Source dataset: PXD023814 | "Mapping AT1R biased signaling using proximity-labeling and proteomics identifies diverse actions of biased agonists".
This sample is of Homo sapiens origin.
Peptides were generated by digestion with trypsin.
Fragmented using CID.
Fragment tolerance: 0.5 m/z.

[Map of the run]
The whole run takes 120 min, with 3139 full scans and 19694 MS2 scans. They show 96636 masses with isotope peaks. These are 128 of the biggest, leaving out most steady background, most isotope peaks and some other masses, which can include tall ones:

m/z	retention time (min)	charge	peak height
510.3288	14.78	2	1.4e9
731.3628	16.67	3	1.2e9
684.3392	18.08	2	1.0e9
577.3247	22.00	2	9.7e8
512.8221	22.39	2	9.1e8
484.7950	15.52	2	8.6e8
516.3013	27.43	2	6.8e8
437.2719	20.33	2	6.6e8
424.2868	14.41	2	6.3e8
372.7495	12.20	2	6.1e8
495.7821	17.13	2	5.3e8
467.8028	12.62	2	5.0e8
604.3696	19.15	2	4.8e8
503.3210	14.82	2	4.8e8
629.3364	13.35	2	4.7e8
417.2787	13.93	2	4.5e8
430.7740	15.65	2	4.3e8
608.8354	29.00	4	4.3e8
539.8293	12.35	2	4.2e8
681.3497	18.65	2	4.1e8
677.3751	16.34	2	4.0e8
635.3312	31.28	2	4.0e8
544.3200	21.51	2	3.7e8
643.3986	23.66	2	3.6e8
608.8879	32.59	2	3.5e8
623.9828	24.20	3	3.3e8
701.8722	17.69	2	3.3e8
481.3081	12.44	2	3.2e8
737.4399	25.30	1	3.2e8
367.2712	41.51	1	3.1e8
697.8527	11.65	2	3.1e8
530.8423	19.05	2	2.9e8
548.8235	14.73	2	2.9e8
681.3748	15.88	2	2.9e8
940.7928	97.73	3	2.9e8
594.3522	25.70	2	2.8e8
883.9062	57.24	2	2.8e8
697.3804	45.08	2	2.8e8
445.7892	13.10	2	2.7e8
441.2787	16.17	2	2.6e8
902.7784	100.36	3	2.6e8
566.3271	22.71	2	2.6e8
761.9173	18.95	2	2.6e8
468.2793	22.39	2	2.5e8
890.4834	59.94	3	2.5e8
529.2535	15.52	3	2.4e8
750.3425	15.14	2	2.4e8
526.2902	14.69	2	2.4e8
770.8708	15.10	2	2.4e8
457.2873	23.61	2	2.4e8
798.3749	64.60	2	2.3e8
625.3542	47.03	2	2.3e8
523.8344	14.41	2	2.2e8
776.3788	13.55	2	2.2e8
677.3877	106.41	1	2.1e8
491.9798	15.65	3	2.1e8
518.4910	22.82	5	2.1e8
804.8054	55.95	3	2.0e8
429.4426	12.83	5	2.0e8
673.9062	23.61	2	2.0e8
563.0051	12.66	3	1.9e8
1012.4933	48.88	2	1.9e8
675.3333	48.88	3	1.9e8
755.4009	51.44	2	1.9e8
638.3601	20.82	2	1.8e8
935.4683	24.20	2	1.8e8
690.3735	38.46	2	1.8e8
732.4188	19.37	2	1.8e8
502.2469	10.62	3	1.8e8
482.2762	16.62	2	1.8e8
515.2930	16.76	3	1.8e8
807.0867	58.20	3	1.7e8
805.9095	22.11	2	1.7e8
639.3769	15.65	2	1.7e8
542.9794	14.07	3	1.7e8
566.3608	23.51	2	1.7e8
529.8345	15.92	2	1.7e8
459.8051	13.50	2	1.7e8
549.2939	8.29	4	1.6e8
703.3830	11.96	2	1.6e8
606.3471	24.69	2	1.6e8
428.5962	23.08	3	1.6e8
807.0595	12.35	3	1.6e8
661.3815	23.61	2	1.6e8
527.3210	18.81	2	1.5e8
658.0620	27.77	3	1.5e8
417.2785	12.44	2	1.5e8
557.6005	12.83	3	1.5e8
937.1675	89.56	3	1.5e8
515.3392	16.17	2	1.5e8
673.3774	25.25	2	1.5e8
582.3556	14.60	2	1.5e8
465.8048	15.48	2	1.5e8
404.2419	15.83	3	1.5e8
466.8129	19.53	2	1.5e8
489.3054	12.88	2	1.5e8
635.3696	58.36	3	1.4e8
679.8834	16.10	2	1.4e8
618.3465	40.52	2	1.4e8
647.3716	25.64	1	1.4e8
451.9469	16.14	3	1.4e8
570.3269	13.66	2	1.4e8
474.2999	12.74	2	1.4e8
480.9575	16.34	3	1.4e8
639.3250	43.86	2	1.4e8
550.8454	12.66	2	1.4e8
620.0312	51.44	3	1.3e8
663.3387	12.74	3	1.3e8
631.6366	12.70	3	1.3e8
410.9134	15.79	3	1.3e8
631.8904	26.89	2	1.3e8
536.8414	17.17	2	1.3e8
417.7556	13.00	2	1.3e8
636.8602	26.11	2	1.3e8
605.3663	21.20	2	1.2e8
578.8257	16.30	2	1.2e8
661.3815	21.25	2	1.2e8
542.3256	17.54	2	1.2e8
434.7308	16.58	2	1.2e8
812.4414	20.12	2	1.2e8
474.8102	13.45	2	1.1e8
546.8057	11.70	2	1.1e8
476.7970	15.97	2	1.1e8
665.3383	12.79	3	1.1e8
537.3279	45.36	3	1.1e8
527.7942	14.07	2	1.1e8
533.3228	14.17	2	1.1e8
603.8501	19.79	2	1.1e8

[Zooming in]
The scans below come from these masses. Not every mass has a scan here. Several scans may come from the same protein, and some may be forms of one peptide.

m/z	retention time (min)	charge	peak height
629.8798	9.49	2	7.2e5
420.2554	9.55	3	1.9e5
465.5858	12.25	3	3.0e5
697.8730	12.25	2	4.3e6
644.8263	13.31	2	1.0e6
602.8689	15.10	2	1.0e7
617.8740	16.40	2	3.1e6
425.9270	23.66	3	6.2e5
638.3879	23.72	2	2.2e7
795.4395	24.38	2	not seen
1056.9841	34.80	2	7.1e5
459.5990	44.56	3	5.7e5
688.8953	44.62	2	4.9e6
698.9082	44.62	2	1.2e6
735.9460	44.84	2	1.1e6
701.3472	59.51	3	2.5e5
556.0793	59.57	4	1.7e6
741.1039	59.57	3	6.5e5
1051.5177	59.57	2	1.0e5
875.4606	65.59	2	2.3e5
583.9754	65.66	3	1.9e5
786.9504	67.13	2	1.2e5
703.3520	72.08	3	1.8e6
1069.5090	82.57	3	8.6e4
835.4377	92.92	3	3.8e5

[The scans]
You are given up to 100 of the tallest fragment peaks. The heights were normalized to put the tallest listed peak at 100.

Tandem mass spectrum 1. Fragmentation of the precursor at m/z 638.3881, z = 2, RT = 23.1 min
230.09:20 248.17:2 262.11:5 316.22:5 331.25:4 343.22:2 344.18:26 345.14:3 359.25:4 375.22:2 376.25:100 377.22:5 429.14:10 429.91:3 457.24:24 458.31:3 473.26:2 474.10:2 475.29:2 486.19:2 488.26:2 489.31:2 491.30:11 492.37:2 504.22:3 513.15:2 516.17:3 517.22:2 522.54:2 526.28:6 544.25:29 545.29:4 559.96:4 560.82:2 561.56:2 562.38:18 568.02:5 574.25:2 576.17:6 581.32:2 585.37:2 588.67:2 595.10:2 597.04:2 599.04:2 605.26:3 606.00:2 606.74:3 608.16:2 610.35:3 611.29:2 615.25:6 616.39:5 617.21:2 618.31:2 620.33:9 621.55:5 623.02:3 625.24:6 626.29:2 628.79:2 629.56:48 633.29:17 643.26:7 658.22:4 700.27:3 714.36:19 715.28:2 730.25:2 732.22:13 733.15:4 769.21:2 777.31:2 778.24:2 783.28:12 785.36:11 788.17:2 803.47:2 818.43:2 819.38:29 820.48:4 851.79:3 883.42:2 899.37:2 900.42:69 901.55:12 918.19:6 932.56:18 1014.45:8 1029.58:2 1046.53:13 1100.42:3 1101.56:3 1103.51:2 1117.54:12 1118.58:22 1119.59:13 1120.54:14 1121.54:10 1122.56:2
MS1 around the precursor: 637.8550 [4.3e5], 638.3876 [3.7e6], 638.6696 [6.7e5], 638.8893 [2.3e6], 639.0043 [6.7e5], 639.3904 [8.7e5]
Annotated peaks: 376.25 y1 +K[+229.1629]; 491.30 y2 +D; 562.38 y3 +A; 633.29 y4 +A; 819.38 y6 +SV; 932.56 y7 +L; 344.18 b1 +[+229.1629]-N; 457.24 b2 +L; 544.25 b3 +S; 643.26 b4 +V; 714.36 b5 +A; 785.36 b6 +A; 900.42 b7 +D; 359.25 y1-NH3; 526.28 b3-H2O; 625.24 b4-H2O; 883.42 b7-NH3; 316.22 a1; 429.14 a2; 516.17 a3; 629.56 precursor-H2O²⁺; 377.22 y1 isotope; 458.31 b2 isotope; 492.37 y2 isotope; 820.48 y6 isotope; 901.55 b7 isotope
Match: [+229.1629]-NLSVAADK[+229.1629] 0.99

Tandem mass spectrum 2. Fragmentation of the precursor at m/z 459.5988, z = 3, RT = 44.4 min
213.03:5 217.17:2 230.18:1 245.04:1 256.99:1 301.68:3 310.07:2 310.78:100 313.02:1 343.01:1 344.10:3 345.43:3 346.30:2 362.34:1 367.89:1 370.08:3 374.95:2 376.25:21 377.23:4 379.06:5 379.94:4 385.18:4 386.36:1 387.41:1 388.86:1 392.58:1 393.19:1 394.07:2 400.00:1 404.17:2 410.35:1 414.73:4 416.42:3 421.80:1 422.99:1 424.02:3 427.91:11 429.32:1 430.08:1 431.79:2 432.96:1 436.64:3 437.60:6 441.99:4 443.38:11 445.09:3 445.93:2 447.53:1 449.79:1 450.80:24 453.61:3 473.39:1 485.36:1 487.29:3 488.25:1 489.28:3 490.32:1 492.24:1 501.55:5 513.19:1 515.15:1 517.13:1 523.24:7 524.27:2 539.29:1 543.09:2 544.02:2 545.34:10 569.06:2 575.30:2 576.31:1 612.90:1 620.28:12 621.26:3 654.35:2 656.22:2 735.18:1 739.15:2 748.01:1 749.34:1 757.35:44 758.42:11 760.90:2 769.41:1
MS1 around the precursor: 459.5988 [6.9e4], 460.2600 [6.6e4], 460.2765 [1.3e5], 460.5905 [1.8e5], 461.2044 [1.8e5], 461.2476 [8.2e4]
Annotated peaks: 376.25 y1 +K[+229.1629]; 523.24 y2 +F; 620.28 y3 +P; 310.78 y3²⁺; 545.34 b3 +[+229.1629]-LDS; 757.35 b5 +PD; 427.91 b6²⁺ +P; 377.23 y1 isotope; 524.27 y2 isotope; 621.26 y3 isotope; 758.42 b5 isotope
Match: [+229.1629]-LDSPDPFK[+229.1629] 0.95

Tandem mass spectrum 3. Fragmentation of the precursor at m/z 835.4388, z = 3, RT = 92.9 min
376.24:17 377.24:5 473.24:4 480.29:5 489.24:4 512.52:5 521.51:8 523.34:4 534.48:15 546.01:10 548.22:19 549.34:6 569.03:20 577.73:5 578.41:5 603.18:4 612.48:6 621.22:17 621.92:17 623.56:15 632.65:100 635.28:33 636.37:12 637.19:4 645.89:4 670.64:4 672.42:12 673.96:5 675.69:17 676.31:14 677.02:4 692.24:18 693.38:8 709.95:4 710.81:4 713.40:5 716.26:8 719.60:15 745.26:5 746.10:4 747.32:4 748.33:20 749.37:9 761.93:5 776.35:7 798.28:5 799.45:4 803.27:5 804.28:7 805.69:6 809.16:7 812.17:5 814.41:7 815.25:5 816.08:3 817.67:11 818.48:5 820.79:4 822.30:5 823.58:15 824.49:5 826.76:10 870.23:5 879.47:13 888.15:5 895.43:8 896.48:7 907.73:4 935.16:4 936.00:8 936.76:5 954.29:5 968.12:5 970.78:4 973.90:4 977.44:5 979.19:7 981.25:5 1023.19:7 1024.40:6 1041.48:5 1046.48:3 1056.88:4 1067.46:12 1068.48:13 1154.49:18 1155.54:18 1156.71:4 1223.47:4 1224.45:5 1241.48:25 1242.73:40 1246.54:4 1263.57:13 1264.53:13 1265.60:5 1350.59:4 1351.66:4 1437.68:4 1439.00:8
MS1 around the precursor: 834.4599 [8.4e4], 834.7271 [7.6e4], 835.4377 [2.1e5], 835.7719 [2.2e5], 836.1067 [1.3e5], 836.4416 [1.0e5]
Annotated peaks: 376.24 y1 +K[+229.1629]; 548.22 y3 +GD; 635.28 y4 +S; 748.33 y5 +L; 895.43 y6 +F; 1067.46 y8 +N[+0.9840]G; 534.48 y8²⁺; 1263.57 y10 +PV; 632.65 y10²⁺; 1350.59 y11 +S; 675.69 y11²⁺; 692.24 b4; 954.29 b6 +FD; 1041.48 b7 +S; 1154.49 b8 +L; 1241.48 b9 +S; 621.22 b9²⁺; 1437.68 b11 +PV; 719.60 b11²⁺; 473.24 y2-H2O; 377.24 y1 isotope; 549.34 y3 isotope; 636.37 y4 isotope; 693.38 b4 isotope; 749.37 y5 isotope; 1264.53 y10 isotope
Match: [+229.1629]-YDAIFDSLSPVN[+0.9840]GFLSGDK[+229.1629] 0.95

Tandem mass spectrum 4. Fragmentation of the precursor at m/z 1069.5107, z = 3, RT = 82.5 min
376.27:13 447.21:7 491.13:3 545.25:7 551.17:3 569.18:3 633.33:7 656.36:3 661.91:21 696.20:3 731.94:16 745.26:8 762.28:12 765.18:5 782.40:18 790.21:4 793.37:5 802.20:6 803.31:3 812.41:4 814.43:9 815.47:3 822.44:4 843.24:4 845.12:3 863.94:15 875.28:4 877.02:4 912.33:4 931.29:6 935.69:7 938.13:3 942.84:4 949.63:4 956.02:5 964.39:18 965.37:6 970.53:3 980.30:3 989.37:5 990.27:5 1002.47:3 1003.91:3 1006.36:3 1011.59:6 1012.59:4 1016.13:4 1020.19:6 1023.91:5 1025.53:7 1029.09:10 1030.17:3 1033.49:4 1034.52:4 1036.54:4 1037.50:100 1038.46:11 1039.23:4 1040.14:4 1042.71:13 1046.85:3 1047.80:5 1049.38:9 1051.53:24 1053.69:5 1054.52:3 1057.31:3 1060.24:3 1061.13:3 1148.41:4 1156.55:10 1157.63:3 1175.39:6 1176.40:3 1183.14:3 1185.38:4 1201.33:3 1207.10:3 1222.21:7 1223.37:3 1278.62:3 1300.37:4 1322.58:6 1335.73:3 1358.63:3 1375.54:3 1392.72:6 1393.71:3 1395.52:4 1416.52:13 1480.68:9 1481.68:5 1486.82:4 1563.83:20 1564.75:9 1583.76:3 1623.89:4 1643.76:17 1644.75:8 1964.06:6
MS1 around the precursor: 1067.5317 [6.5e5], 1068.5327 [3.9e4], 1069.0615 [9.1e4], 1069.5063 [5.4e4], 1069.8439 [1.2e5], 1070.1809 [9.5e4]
Annotated peaks: 376.27 y1 +K[+229.1629]; 447.21 y2 +A; 633.33 y3 +W; 762.28 y4 +E; 1563.83 y11; 782.40 y11²⁺; 863.94 y12²⁺ +Y; 942.84 y14²⁺ +SA; 545.25 b3 +[+229.1629]-EAD; 1322.58 b10; 661.91 b10²⁺; 1480.68 b12 +SA; 1643.76 b13 +Y; 822.44 b13²⁺; 1416.52 b23²⁺; 731.94 b12-H2O²⁺; 1481.68 b12 isotope; 1564.75 y11 isotope; 1644.75 b13 isotope
Match: [+229.1629]-EADPSNFANFSAYPSEEDMIEWAK[+229.1629] 0.99

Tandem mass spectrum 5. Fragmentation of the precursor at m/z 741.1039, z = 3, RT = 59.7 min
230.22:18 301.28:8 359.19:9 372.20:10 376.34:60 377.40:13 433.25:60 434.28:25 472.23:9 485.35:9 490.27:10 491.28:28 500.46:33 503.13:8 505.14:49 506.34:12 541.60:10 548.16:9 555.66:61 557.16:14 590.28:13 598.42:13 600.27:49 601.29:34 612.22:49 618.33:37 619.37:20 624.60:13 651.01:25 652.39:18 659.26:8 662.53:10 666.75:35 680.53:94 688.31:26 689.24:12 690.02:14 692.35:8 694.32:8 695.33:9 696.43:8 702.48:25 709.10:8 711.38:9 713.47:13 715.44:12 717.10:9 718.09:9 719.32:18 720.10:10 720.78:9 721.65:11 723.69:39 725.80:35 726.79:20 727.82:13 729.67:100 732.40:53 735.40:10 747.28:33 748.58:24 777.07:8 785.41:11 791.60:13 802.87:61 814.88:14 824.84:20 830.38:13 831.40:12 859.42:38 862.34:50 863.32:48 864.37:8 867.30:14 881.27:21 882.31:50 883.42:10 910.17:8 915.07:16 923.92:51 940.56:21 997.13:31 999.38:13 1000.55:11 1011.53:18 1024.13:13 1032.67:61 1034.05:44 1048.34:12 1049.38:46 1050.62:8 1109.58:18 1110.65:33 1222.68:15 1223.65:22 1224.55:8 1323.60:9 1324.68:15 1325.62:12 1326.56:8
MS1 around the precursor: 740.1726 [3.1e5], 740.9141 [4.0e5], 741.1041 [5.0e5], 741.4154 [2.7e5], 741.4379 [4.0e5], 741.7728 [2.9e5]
Annotated peaks: 376.34 y1 +K[+229.1629]; 505.14 y2 +E; 618.33 y3 +L; 747.28 y4 +E; 862.34 y5 +D; 999.38 y6 +H; 557.16 y7²⁺ +L; 713.47 y10²⁺ +LAE; 1109.58 b8; 555.66 b8²⁺; 1222.68 b9 +L; 680.53 b10²⁺ +H; 802.87 b12²⁺ +DE; 859.42 b13²⁺ +L; 923.92 b14²⁺ +E; 692.35 b4-NH3; 612.22 b3 or b9²⁺; 377.40 y1 isotope; 506.34 y2 isotope; 619.37 y3 isotope
Match: [+229.1629]-LLRPSLAELHDELEK[+229.1629] 0.99

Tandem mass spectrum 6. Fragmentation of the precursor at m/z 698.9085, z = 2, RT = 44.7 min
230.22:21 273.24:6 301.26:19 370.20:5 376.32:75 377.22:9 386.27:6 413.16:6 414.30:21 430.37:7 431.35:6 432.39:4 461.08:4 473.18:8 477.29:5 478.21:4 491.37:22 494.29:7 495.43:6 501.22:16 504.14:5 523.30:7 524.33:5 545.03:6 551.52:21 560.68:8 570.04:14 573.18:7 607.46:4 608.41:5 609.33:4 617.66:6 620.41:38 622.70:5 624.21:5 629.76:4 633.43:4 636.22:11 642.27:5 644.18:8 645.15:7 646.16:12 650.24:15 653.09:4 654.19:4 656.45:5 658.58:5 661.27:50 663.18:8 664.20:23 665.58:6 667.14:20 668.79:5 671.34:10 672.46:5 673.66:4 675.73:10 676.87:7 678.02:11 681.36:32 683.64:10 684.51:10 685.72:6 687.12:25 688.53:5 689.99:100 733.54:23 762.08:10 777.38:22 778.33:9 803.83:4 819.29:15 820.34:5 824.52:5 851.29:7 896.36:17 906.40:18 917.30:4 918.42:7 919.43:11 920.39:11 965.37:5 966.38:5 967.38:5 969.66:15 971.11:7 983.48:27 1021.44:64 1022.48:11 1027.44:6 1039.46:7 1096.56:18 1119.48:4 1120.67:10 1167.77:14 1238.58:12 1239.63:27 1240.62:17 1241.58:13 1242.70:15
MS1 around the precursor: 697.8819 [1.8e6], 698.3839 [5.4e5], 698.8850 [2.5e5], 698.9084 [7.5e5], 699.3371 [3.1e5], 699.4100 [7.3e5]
Annotated peaks: 376.32 y1 +K[+229.1629]; 491.37 y2 +D; 620.41 y3 +E; 733.54 y4 +L; 896.36 y5 +Y; 983.48 y6 +S; 1096.56 y7 +L; 301.26 b1 +[+229.1629]-A; 414.30 b2 +L; 501.22 b3 +S; 664.20 b4 +Y; 777.38 b5 +L; 906.40 b6 +E; 1021.44 b7 +D; 966.38 y6-NH3; 273.24 a1; 386.27 a2; 689.99 precursor-H2O²⁺; 377.22 y1 isotope; 778.33 b5 isotope; 1022.48 b7 isotope
Match: [+229.1629]-ALSYLEDK[+229.1629] 0.99

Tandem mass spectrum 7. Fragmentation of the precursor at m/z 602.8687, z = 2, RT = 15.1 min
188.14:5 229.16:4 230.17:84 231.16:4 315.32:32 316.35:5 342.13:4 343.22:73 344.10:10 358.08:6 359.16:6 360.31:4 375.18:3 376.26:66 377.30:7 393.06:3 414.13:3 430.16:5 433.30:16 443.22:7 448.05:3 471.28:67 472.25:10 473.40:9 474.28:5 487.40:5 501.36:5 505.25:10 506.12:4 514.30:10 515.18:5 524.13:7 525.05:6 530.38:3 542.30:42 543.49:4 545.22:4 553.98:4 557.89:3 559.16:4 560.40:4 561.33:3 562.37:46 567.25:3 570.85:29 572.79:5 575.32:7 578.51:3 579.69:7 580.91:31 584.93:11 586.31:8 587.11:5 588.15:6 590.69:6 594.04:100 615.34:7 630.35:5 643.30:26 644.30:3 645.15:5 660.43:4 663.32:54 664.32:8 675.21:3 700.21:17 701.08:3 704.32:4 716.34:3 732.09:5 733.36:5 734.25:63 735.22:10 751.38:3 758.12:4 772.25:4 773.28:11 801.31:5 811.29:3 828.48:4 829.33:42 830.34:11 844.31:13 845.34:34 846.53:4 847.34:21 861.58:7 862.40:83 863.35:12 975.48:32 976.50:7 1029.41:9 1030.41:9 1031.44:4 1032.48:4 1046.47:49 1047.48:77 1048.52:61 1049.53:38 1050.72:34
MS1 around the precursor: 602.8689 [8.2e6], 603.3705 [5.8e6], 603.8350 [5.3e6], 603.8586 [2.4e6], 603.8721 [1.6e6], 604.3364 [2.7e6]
Annotated peaks: 376.26 y1 +K[+229.1629]; 505.25 y2 +E; 562.37 y3 +G; 663.32 y4 +T; 734.25 y5 +A; 862.40 y6 +Q; 343.22 b1 +[+229.1629]-L; 471.28 b2 +Q; 542.30 b3 +A; 643.30 b4 +T; 829.33 b6 +GE; 545.22 y3-NH3; 716.34 y5-H2O; 315.32 a1; 443.22 a2; 514.30 a3; 615.34 a4; 594.04 precursor-H2O²⁺; 377.30 y1 isotope; 472.25 b2 isotope; 506.12 y2 isotope; 543.49 b3 isotope; 644.30 b4 isotope; 664.32 y4 isotope; 735.22 y5 isotope; 830.34 b6 isotope; 863.35 y6 isotope
Match: [+229.1629]-LQATGEK[+229.1629] 0.99

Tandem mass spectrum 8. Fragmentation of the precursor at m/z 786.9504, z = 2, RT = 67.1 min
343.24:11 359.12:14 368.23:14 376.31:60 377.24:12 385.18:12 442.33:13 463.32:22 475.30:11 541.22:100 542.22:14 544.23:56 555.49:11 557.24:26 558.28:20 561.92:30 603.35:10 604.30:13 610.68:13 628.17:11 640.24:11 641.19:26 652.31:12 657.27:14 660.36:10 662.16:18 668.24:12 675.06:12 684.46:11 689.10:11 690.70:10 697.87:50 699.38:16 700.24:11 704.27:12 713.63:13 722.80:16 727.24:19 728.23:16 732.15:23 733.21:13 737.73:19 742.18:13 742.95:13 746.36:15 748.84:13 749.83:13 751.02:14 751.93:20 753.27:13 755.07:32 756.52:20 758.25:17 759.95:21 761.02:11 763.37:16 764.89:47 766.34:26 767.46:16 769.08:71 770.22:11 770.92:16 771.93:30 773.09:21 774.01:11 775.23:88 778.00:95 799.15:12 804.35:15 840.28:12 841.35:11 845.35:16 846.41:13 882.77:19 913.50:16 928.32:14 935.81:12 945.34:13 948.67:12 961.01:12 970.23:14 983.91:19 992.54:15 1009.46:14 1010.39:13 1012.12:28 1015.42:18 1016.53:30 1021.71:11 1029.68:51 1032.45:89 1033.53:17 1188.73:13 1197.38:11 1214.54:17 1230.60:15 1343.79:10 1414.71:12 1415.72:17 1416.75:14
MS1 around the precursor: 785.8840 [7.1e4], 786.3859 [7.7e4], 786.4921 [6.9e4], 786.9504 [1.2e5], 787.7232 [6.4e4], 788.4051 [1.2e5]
Annotated peaks: 385.18 y3 +PLR; 541.22 y5 +GV; 1029.68 y9; 544.23 b3 +[+229.1629]-AQD; 657.27 b4 +L; 804.35 b5 +F; 1032.45 b7 +LD; 376.31 y7-H2O²⁺; 640.24 b4-NH3; 1015.42 b7-NH3; 778.00 precursor-H2O²⁺; 542.22 y5 isotope; 1033.53 b7 isotope
Match: [+229.1629]-AQDLFLDGVPLR 0.85

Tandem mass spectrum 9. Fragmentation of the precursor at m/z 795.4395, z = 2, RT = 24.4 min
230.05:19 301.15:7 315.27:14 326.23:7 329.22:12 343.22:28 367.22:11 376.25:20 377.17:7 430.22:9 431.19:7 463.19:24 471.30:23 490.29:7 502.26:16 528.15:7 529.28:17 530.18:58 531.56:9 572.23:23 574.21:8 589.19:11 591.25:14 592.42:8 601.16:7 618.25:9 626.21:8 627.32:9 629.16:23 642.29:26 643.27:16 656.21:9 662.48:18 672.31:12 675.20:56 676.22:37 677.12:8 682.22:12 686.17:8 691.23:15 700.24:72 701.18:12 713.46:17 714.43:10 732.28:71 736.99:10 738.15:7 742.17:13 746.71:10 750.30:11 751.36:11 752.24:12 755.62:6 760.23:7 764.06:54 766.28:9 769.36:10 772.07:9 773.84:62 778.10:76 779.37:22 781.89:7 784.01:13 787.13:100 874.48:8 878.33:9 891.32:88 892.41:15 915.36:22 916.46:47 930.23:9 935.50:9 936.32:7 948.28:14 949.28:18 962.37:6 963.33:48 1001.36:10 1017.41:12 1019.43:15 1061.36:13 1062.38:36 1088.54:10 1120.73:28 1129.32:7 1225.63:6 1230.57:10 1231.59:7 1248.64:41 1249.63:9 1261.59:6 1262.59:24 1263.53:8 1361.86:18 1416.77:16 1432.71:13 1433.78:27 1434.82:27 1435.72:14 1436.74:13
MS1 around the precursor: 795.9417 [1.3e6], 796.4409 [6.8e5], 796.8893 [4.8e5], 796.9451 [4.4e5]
Annotated peaks: 343.22 y3 +PAR; 618.25 y6 +SST; 675.20 y7 +G; 948.28 y10 +ASD; 1061.36 y11 +L; 1261.59 y13 +TV; 329.22 b1 +[+229.1629]-V; 430.22 b2 +T; 529.28 b3 +V; 642.29 b4 +L; 713.46 b5 +A; 915.36 b7 +SD; 326.23 y3-NH3; 601.16 y6-NH3; 301.15 a1; 787.13 precursor-NH3²⁺; 714.43 b5 isotope
Match: [+229.1629]-VTVLASDGSSTPAR 0.99

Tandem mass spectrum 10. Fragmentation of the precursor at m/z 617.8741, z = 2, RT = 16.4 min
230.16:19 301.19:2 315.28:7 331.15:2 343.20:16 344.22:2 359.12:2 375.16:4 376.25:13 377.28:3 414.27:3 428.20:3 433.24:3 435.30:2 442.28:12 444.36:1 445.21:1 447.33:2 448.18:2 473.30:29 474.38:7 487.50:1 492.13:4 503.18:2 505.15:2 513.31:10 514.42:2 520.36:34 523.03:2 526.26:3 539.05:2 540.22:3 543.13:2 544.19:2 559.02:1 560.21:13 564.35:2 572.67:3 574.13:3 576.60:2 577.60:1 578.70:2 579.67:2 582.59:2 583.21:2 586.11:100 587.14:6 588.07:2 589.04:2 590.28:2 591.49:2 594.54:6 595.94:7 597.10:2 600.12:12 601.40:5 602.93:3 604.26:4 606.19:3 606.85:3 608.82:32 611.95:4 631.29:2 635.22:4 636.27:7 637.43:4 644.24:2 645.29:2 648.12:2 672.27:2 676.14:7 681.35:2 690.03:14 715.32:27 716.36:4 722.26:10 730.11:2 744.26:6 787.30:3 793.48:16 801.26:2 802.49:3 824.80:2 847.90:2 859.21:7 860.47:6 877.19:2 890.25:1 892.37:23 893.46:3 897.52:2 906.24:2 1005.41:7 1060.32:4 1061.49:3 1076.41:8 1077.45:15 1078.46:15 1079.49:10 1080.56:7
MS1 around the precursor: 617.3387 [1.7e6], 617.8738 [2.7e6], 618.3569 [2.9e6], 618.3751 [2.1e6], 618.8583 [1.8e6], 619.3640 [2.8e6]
Annotated peaks: 376.25 y1 +K[+229.1629]; 433.24 y2 +G; 520.36 y3 +S; 635.22 y4 +D; 722.26 y5 +S; 793.48 y6 +A; 892.37 y7 +V; 343.20 b1 +[+229.1629]-I; 442.28 b2 +V; 513.31 b3 +A; 600.12 b4 +S; 715.32 b5 +D; 802.49 b6 +S; 315.28 a1; 414.27 a2; 608.82 precursor-H2O²⁺; 377.28 y1 isotope; 514.42 b3 isotope; 716.36 b5 isotope; 893.46 y7 isotope
Match: [+229.1629]-IVASDSGK[+229.1629] 0.99

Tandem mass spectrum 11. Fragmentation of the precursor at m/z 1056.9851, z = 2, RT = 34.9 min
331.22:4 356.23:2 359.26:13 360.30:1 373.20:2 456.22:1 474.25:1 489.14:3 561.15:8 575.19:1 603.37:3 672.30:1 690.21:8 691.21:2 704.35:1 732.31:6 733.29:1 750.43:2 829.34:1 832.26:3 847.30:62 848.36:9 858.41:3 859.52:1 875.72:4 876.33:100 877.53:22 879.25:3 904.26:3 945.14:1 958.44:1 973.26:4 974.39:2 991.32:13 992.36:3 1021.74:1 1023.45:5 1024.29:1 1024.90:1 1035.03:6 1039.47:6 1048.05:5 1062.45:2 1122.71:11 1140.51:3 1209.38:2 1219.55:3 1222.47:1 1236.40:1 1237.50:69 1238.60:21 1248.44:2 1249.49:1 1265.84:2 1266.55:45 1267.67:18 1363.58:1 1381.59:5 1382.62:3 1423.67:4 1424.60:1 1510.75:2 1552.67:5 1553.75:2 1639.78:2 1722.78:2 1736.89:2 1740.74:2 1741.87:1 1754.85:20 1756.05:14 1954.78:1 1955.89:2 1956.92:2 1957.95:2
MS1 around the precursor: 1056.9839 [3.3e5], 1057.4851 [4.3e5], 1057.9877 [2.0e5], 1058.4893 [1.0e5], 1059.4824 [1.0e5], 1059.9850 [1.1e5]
Annotated peaks: 373.20 y3 +PTR; 474.25 y4 +T; 561.15 y5 +S; 690.21 y6 +E; 876.33 y8 +GE; 991.32 y9 +N[+0.9840]; 1062.45 y10 +A; 1266.55 y12 +GF; 1381.59 y13 +D; 1510.75 y14 +E; 1754.85 y16 +PF; 359.26 b1 +[+229.1629]-E; 603.37 b3 +PF; 732.31 b4 +E; 847.30 b5 +D; 904.26 b6 +G; 1122.71 b8 +FA; 1237.50 b9 +N[+0.9840]; 1423.67 b11 +GE; 1552.67 b12 +E; 1740.74 b14 +ST; 858.41 y8-H2O; 973.26 y9-H2O; 1736.89 y16-H2O; 1219.55 b9-H2O; 1722.78 b14-H2O; 331.22 a1; 1023.45 a7; 1048.05 precursor-H2O²⁺; 360.30 b1 isotope; 691.21 y6 isotope; 733.29 b4 isotope; 848.36 b5 isotope; 859.52 y8-H2O isotope; 992.36 y9 isotope; 1238.60 b9 isotope; 1267.67 y12 isotope; 1382.62 y13 isotope; 1424.60 b11 isotope; 1553.75 b12 isotope; 1741.87 b14 isotope; 1756.05 y16 isotope
Match: [+229.1629]-EPFEDGFAN[+0.9840]GEESTPTR 0.99

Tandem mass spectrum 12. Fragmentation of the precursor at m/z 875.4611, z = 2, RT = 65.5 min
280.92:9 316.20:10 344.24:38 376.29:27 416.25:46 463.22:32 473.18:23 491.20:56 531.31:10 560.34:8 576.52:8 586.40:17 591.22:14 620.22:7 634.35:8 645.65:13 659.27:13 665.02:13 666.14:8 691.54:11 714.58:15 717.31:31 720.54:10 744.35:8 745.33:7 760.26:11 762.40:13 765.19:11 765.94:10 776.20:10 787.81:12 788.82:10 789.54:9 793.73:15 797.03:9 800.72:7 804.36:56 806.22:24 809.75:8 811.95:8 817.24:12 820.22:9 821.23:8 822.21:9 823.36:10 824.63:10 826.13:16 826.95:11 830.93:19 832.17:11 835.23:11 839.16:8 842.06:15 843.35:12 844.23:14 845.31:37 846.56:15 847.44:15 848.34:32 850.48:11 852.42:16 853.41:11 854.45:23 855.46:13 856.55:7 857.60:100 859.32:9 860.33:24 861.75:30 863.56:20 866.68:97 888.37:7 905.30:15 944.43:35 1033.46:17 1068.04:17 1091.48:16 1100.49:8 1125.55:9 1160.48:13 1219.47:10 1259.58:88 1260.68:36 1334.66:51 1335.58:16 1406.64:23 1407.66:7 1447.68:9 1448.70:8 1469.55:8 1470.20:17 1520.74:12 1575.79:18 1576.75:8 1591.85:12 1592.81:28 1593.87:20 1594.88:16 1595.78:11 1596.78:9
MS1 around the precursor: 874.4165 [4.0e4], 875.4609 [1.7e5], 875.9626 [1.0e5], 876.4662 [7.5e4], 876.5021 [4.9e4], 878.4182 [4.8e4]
Annotated peaks: 416.25 y3 +LQR; 531.31 y4 +D; 659.27 y5 +Q; 806.22 y6 +F; 905.30 y7 +V; 1033.46 y8 +Q; 1259.58 y10 +PE; 1406.64 y11 +F; 344.24 b1 +[+229.1629]-N; 491.20 b2 +F; 717.31 b4 +PE; 845.31 b5 +Q; 944.43 b6 +V; 1091.48 b7 +F; 1219.47 b8 +Q; 1334.66 b9 +D; 1447.68 b10 +L; 1575.79 b11 +Q; 888.37 y7-NH3; 473.18 b2-H2O; 316.20 a1; 463.22 a2; 560.34 a3; 866.68 precursor-H2O²⁺; 1260.68 y10 isotope; 1335.58 b9 isotope; 1407.66 y11 isotope; 1448.70 b10 isotope; 1576.75 b11 isotope
Match: [+229.1629]-NFPEQVFQDLQR 0.99

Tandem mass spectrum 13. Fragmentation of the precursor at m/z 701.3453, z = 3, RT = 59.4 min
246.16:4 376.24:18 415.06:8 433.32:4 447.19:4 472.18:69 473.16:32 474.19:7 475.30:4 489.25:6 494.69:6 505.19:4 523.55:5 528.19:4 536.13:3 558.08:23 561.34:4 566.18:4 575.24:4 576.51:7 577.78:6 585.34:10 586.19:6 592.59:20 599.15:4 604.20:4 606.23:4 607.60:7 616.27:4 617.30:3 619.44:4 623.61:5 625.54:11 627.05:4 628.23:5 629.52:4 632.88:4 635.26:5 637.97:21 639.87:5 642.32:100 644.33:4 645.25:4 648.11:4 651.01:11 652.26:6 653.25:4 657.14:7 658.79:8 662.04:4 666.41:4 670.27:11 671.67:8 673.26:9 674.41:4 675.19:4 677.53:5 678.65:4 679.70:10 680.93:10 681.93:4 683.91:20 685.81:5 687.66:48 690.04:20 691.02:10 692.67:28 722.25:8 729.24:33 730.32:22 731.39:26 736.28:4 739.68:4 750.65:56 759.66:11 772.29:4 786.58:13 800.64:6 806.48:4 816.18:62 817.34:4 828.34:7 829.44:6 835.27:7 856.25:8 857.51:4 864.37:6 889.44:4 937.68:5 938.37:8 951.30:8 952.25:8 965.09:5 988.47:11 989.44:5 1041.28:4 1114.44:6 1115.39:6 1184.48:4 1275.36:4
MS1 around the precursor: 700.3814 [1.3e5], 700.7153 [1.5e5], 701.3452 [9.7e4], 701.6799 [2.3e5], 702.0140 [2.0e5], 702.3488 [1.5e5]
Annotated peaks: 246.16 y2 +AR; 472.18 y4 +PE; 585.34 y5 +L; 642.32 y6 +G; 729.24 y7 +S; 828.34 y8 +V; 415.06 y8²⁺; 988.47 y9 +C[+57.0215]; 494.69 y9²⁺; 1114.44 b7; 637.97 b8²⁺ +C[+57.0215]; 687.66 b9²⁺ +V; 759.66 b11²⁺ +SG; 816.18 b12²⁺ +L; 864.37 b13²⁺ +P; 750.65 b11-H2O²⁺; 989.44 y9 isotope; 1115.39 b7 isotope
Match: [+229.1629]-ILGDC[+57.0215]YYC[+57.0215]VSGLPEAR 0.99

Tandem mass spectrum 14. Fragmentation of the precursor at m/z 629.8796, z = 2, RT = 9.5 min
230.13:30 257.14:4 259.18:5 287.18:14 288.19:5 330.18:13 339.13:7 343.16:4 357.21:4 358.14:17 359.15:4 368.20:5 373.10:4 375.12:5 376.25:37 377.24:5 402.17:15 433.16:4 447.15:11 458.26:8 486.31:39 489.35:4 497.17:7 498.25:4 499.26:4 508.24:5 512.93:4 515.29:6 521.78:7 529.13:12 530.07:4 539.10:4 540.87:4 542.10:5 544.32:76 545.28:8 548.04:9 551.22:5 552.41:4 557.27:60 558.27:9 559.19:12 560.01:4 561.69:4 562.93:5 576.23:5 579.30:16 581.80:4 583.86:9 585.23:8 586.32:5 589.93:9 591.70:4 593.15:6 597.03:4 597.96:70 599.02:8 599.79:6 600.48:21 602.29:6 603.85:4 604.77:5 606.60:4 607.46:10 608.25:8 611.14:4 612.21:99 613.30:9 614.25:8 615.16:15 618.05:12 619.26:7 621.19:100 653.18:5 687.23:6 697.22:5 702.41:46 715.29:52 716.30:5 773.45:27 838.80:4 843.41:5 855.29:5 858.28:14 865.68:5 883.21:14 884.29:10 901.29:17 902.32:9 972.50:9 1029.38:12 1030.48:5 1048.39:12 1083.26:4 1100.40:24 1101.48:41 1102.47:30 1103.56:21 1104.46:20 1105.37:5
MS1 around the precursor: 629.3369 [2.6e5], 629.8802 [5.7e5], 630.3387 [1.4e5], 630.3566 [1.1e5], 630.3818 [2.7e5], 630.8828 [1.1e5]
Annotated peaks: 376.25 y1 +K[+229.1629]; 447.15 y2 +A; 544.32 y3 +P; 702.41 y5 +AS; 773.45 y6 +A; 972.50 y8 +AQ; 287.18 b1 +[+229.1629]-G; 358.14 b2 +A; 486.31 b3 +Q; 557.27 b4 +A; 715.29 b6 +AS; 259.18 a1; 330.18 a2; 458.26 a3; 621.19 precursor-H2O²⁺; 377.24 y1 isotope; 545.28 y3 isotope; 558.27 b4 isotope; 716.30 b6 isotope
Match: [+229.1629]-GAQAASPAK[+229.1629] 0.99

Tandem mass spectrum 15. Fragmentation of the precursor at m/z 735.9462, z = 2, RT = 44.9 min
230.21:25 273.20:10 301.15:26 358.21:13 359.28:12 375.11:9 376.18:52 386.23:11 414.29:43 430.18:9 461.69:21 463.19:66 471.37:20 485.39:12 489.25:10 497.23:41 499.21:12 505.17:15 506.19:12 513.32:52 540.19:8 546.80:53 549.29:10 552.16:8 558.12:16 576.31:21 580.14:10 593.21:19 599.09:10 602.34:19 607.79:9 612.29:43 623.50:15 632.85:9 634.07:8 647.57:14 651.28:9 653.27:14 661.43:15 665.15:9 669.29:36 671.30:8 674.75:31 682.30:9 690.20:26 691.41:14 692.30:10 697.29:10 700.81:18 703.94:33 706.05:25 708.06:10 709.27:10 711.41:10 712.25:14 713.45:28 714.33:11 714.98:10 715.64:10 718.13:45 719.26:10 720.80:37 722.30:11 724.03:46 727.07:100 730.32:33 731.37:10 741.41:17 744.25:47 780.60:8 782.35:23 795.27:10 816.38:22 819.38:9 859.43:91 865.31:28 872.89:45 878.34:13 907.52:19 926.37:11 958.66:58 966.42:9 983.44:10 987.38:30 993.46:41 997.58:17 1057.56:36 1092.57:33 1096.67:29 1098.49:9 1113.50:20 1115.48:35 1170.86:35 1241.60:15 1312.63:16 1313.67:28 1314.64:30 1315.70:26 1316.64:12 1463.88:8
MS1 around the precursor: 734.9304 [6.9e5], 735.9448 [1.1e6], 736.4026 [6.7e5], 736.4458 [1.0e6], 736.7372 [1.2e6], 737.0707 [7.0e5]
Annotated peaks: 375.11 y3 +SLR; 730.32 y7; 859.43 y8 +E; 430.18 y8²⁺; 958.66 y9 +V; 1057.56 y10 +V; 301.15 b1 +[+229.1629]-A; 414.29 b2 +L; 513.32 b3 +V; 612.29 b4 +V; 741.41 b5 +E; 997.58 b8 +GQA; 1096.67 b9 +V; 358.21 y3-NH3; 273.20 a1; 386.23 a2; 485.39 a3; 713.45 a5; 727.07 precursor-H2O²⁺; 731.37 y7 isotope
Match: [+229.1629]-ALVVEGQAVSLR 0.99

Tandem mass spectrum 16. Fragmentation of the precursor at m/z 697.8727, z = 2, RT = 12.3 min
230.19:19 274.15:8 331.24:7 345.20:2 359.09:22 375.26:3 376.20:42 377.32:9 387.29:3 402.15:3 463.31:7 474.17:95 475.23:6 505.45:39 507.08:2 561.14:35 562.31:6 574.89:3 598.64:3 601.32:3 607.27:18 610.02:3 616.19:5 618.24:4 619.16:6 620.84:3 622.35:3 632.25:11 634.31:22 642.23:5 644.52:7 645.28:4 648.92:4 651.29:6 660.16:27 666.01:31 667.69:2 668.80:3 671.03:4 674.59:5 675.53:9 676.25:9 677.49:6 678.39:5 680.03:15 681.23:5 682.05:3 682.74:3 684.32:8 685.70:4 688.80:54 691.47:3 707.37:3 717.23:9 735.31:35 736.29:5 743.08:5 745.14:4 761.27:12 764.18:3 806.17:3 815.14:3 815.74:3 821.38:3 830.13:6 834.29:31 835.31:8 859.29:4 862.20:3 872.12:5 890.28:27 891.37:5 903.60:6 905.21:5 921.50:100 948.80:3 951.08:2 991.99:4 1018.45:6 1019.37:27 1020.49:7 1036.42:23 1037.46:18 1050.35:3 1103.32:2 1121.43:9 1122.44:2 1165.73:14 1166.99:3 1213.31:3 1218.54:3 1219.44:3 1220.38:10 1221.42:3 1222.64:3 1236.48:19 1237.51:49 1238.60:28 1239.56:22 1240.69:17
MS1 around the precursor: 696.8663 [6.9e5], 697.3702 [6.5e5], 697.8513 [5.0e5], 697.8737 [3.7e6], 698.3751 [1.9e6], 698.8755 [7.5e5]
Annotated peaks: 376.20 y1 +K[+229.1629]; 634.31 y3 +EE; 735.31 y4 +T; 834.29 y5 +V; 921.50 y6 +S; 1036.42 y7 +D; 359.09 b1 +[+229.1629]-E; 474.17 b2 +D; 561.14 b3 +S; 660.16 b4 +V; 761.27 b5 +T; 890.28 b6 +E; 1019.37 b7 +E; 717.23 y4-H2O; 1018.45 y7-H2O; 642.23 b4-H2O; 632.25 a4; 688.80 precursor-H2O²⁺; 377.32 y1 isotope; 475.23 b2 isotope; 562.31 b3 isotope; 736.29 y4 isotope; 835.31 y5 isotope; 891.37 b6 isotope; 1020.49 b7 isotope; 1037.46 y7 isotope
Match: [+229.1629]-EDSVTEEK[+229.1629] 0.99

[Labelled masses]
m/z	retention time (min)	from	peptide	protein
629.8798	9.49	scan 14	[+229.1629]-GAQAASPAK[+229.1629]	PTPN1
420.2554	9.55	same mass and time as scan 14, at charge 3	[+229.1629]-GAQAASPAK[+229.1629]	PTPN1
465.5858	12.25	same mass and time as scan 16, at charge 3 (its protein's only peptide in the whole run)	[+229.1629]-EDSVTEEK[+229.1629]	ZFYVE9 (rests on one peptide)
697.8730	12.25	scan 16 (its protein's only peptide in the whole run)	[+229.1629]-EDSVTEEK[+229.1629]	ZFYVE9 (rests on one peptide)
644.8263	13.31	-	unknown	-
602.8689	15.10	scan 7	[+229.1629]-LQATGEK[+229.1629]	ADCY6
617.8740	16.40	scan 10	[+229.1629]-IVASDSGK[+229.1629]	PCDH9
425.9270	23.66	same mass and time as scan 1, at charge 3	[+229.1629]-NLSVAADK[+229.1629]	JAK1
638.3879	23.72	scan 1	[+229.1629]-NLSVAADK[+229.1629]	JAK1
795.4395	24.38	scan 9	[+229.1629]-VTVLASDGSSTPAR	PCDH9
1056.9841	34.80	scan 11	[+229.1629]-EPFEDGFAN[+0.9840]GEESTPTR	SLC12A2
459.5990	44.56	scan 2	[+229.1629]-LDSPDPFK[+229.1629]	EPS15
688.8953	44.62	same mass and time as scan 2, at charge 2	[+229.1629]-LDSPDPFK[+229.1629]	EPS15
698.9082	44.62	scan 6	[+229.1629]-ALSYLEDK[+229.1629]	JAK1
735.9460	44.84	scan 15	[+229.1629]-ALVVEGQAVSLR	LRFN1
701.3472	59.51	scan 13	[+229.1629]-ILGDC[+57.0215]YYC[+57.0215]VSGLPEAR	ADCY6 (or a close relative)
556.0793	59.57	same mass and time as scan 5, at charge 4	[+229.1629]-LLRPSLAELHDELEK[+229.1629]	SLC12A2
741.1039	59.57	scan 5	[+229.1629]-LLRPSLAELHDELEK[+229.1629]	SLC12A2
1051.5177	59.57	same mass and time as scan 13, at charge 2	[+229.1629]-ILGDC[+57.0215]YYC[+57.0215]VSGLPEAR	ADCY6 (or a close relative)
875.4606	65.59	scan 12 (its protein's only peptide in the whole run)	[+229.1629]-NFPEQVFQDLQR	MACF1 (rests on one peptide)
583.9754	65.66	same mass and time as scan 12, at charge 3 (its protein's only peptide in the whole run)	[+229.1629]-NFPEQVFQDLQR	MACF1 (rests on one peptide)
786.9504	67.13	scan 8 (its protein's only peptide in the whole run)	[+229.1629]-AQDLFLDGVPLR	RNF213 (rests on one peptide)
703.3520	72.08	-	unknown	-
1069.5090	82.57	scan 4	[+229.1629]-EADPSNFANFSAYPSEEDMIEWAK[+229.1629]	EPS15
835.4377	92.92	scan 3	[+229.1629]-YDAIFDSLSPVN[+0.9840]GFLSGDK[+229.1629]	EPS15

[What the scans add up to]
- Scans 1 and 6: 2 peptides of Tyrosine-protein kinase JAK1 (JAK1, P23458). These scans cover residues 701-708 and 769-776 of its 1154 residues.
- Scans 2, 3 and 4: 3 peptides of Epidermal growth factor receptor substrate 15 (EPS15, P42566). These scans cover residues 132-150, 794-801 and 837-860 of its 896 residues.
- Scans 5 and 11: 2 peptides of Solute carrier family 12 member 2 (SLC12A2, P55011). These scans cover residues 238-269 of its 1212 residues.
- Scans 7 and 13: 2 peptides of Adenylate cyclase type 6 (ADCY6, O43306). These scans cover residues 425-440 and 928-934 of its 1168 residues. 1 of the peptides could also come from a close relative.
- Scans 9 and 10: 2 peptides of Protocadherin-9 (PCDH9, Q9HC56). These scans cover residues 328-341 and 439-446 of its 1237 residues.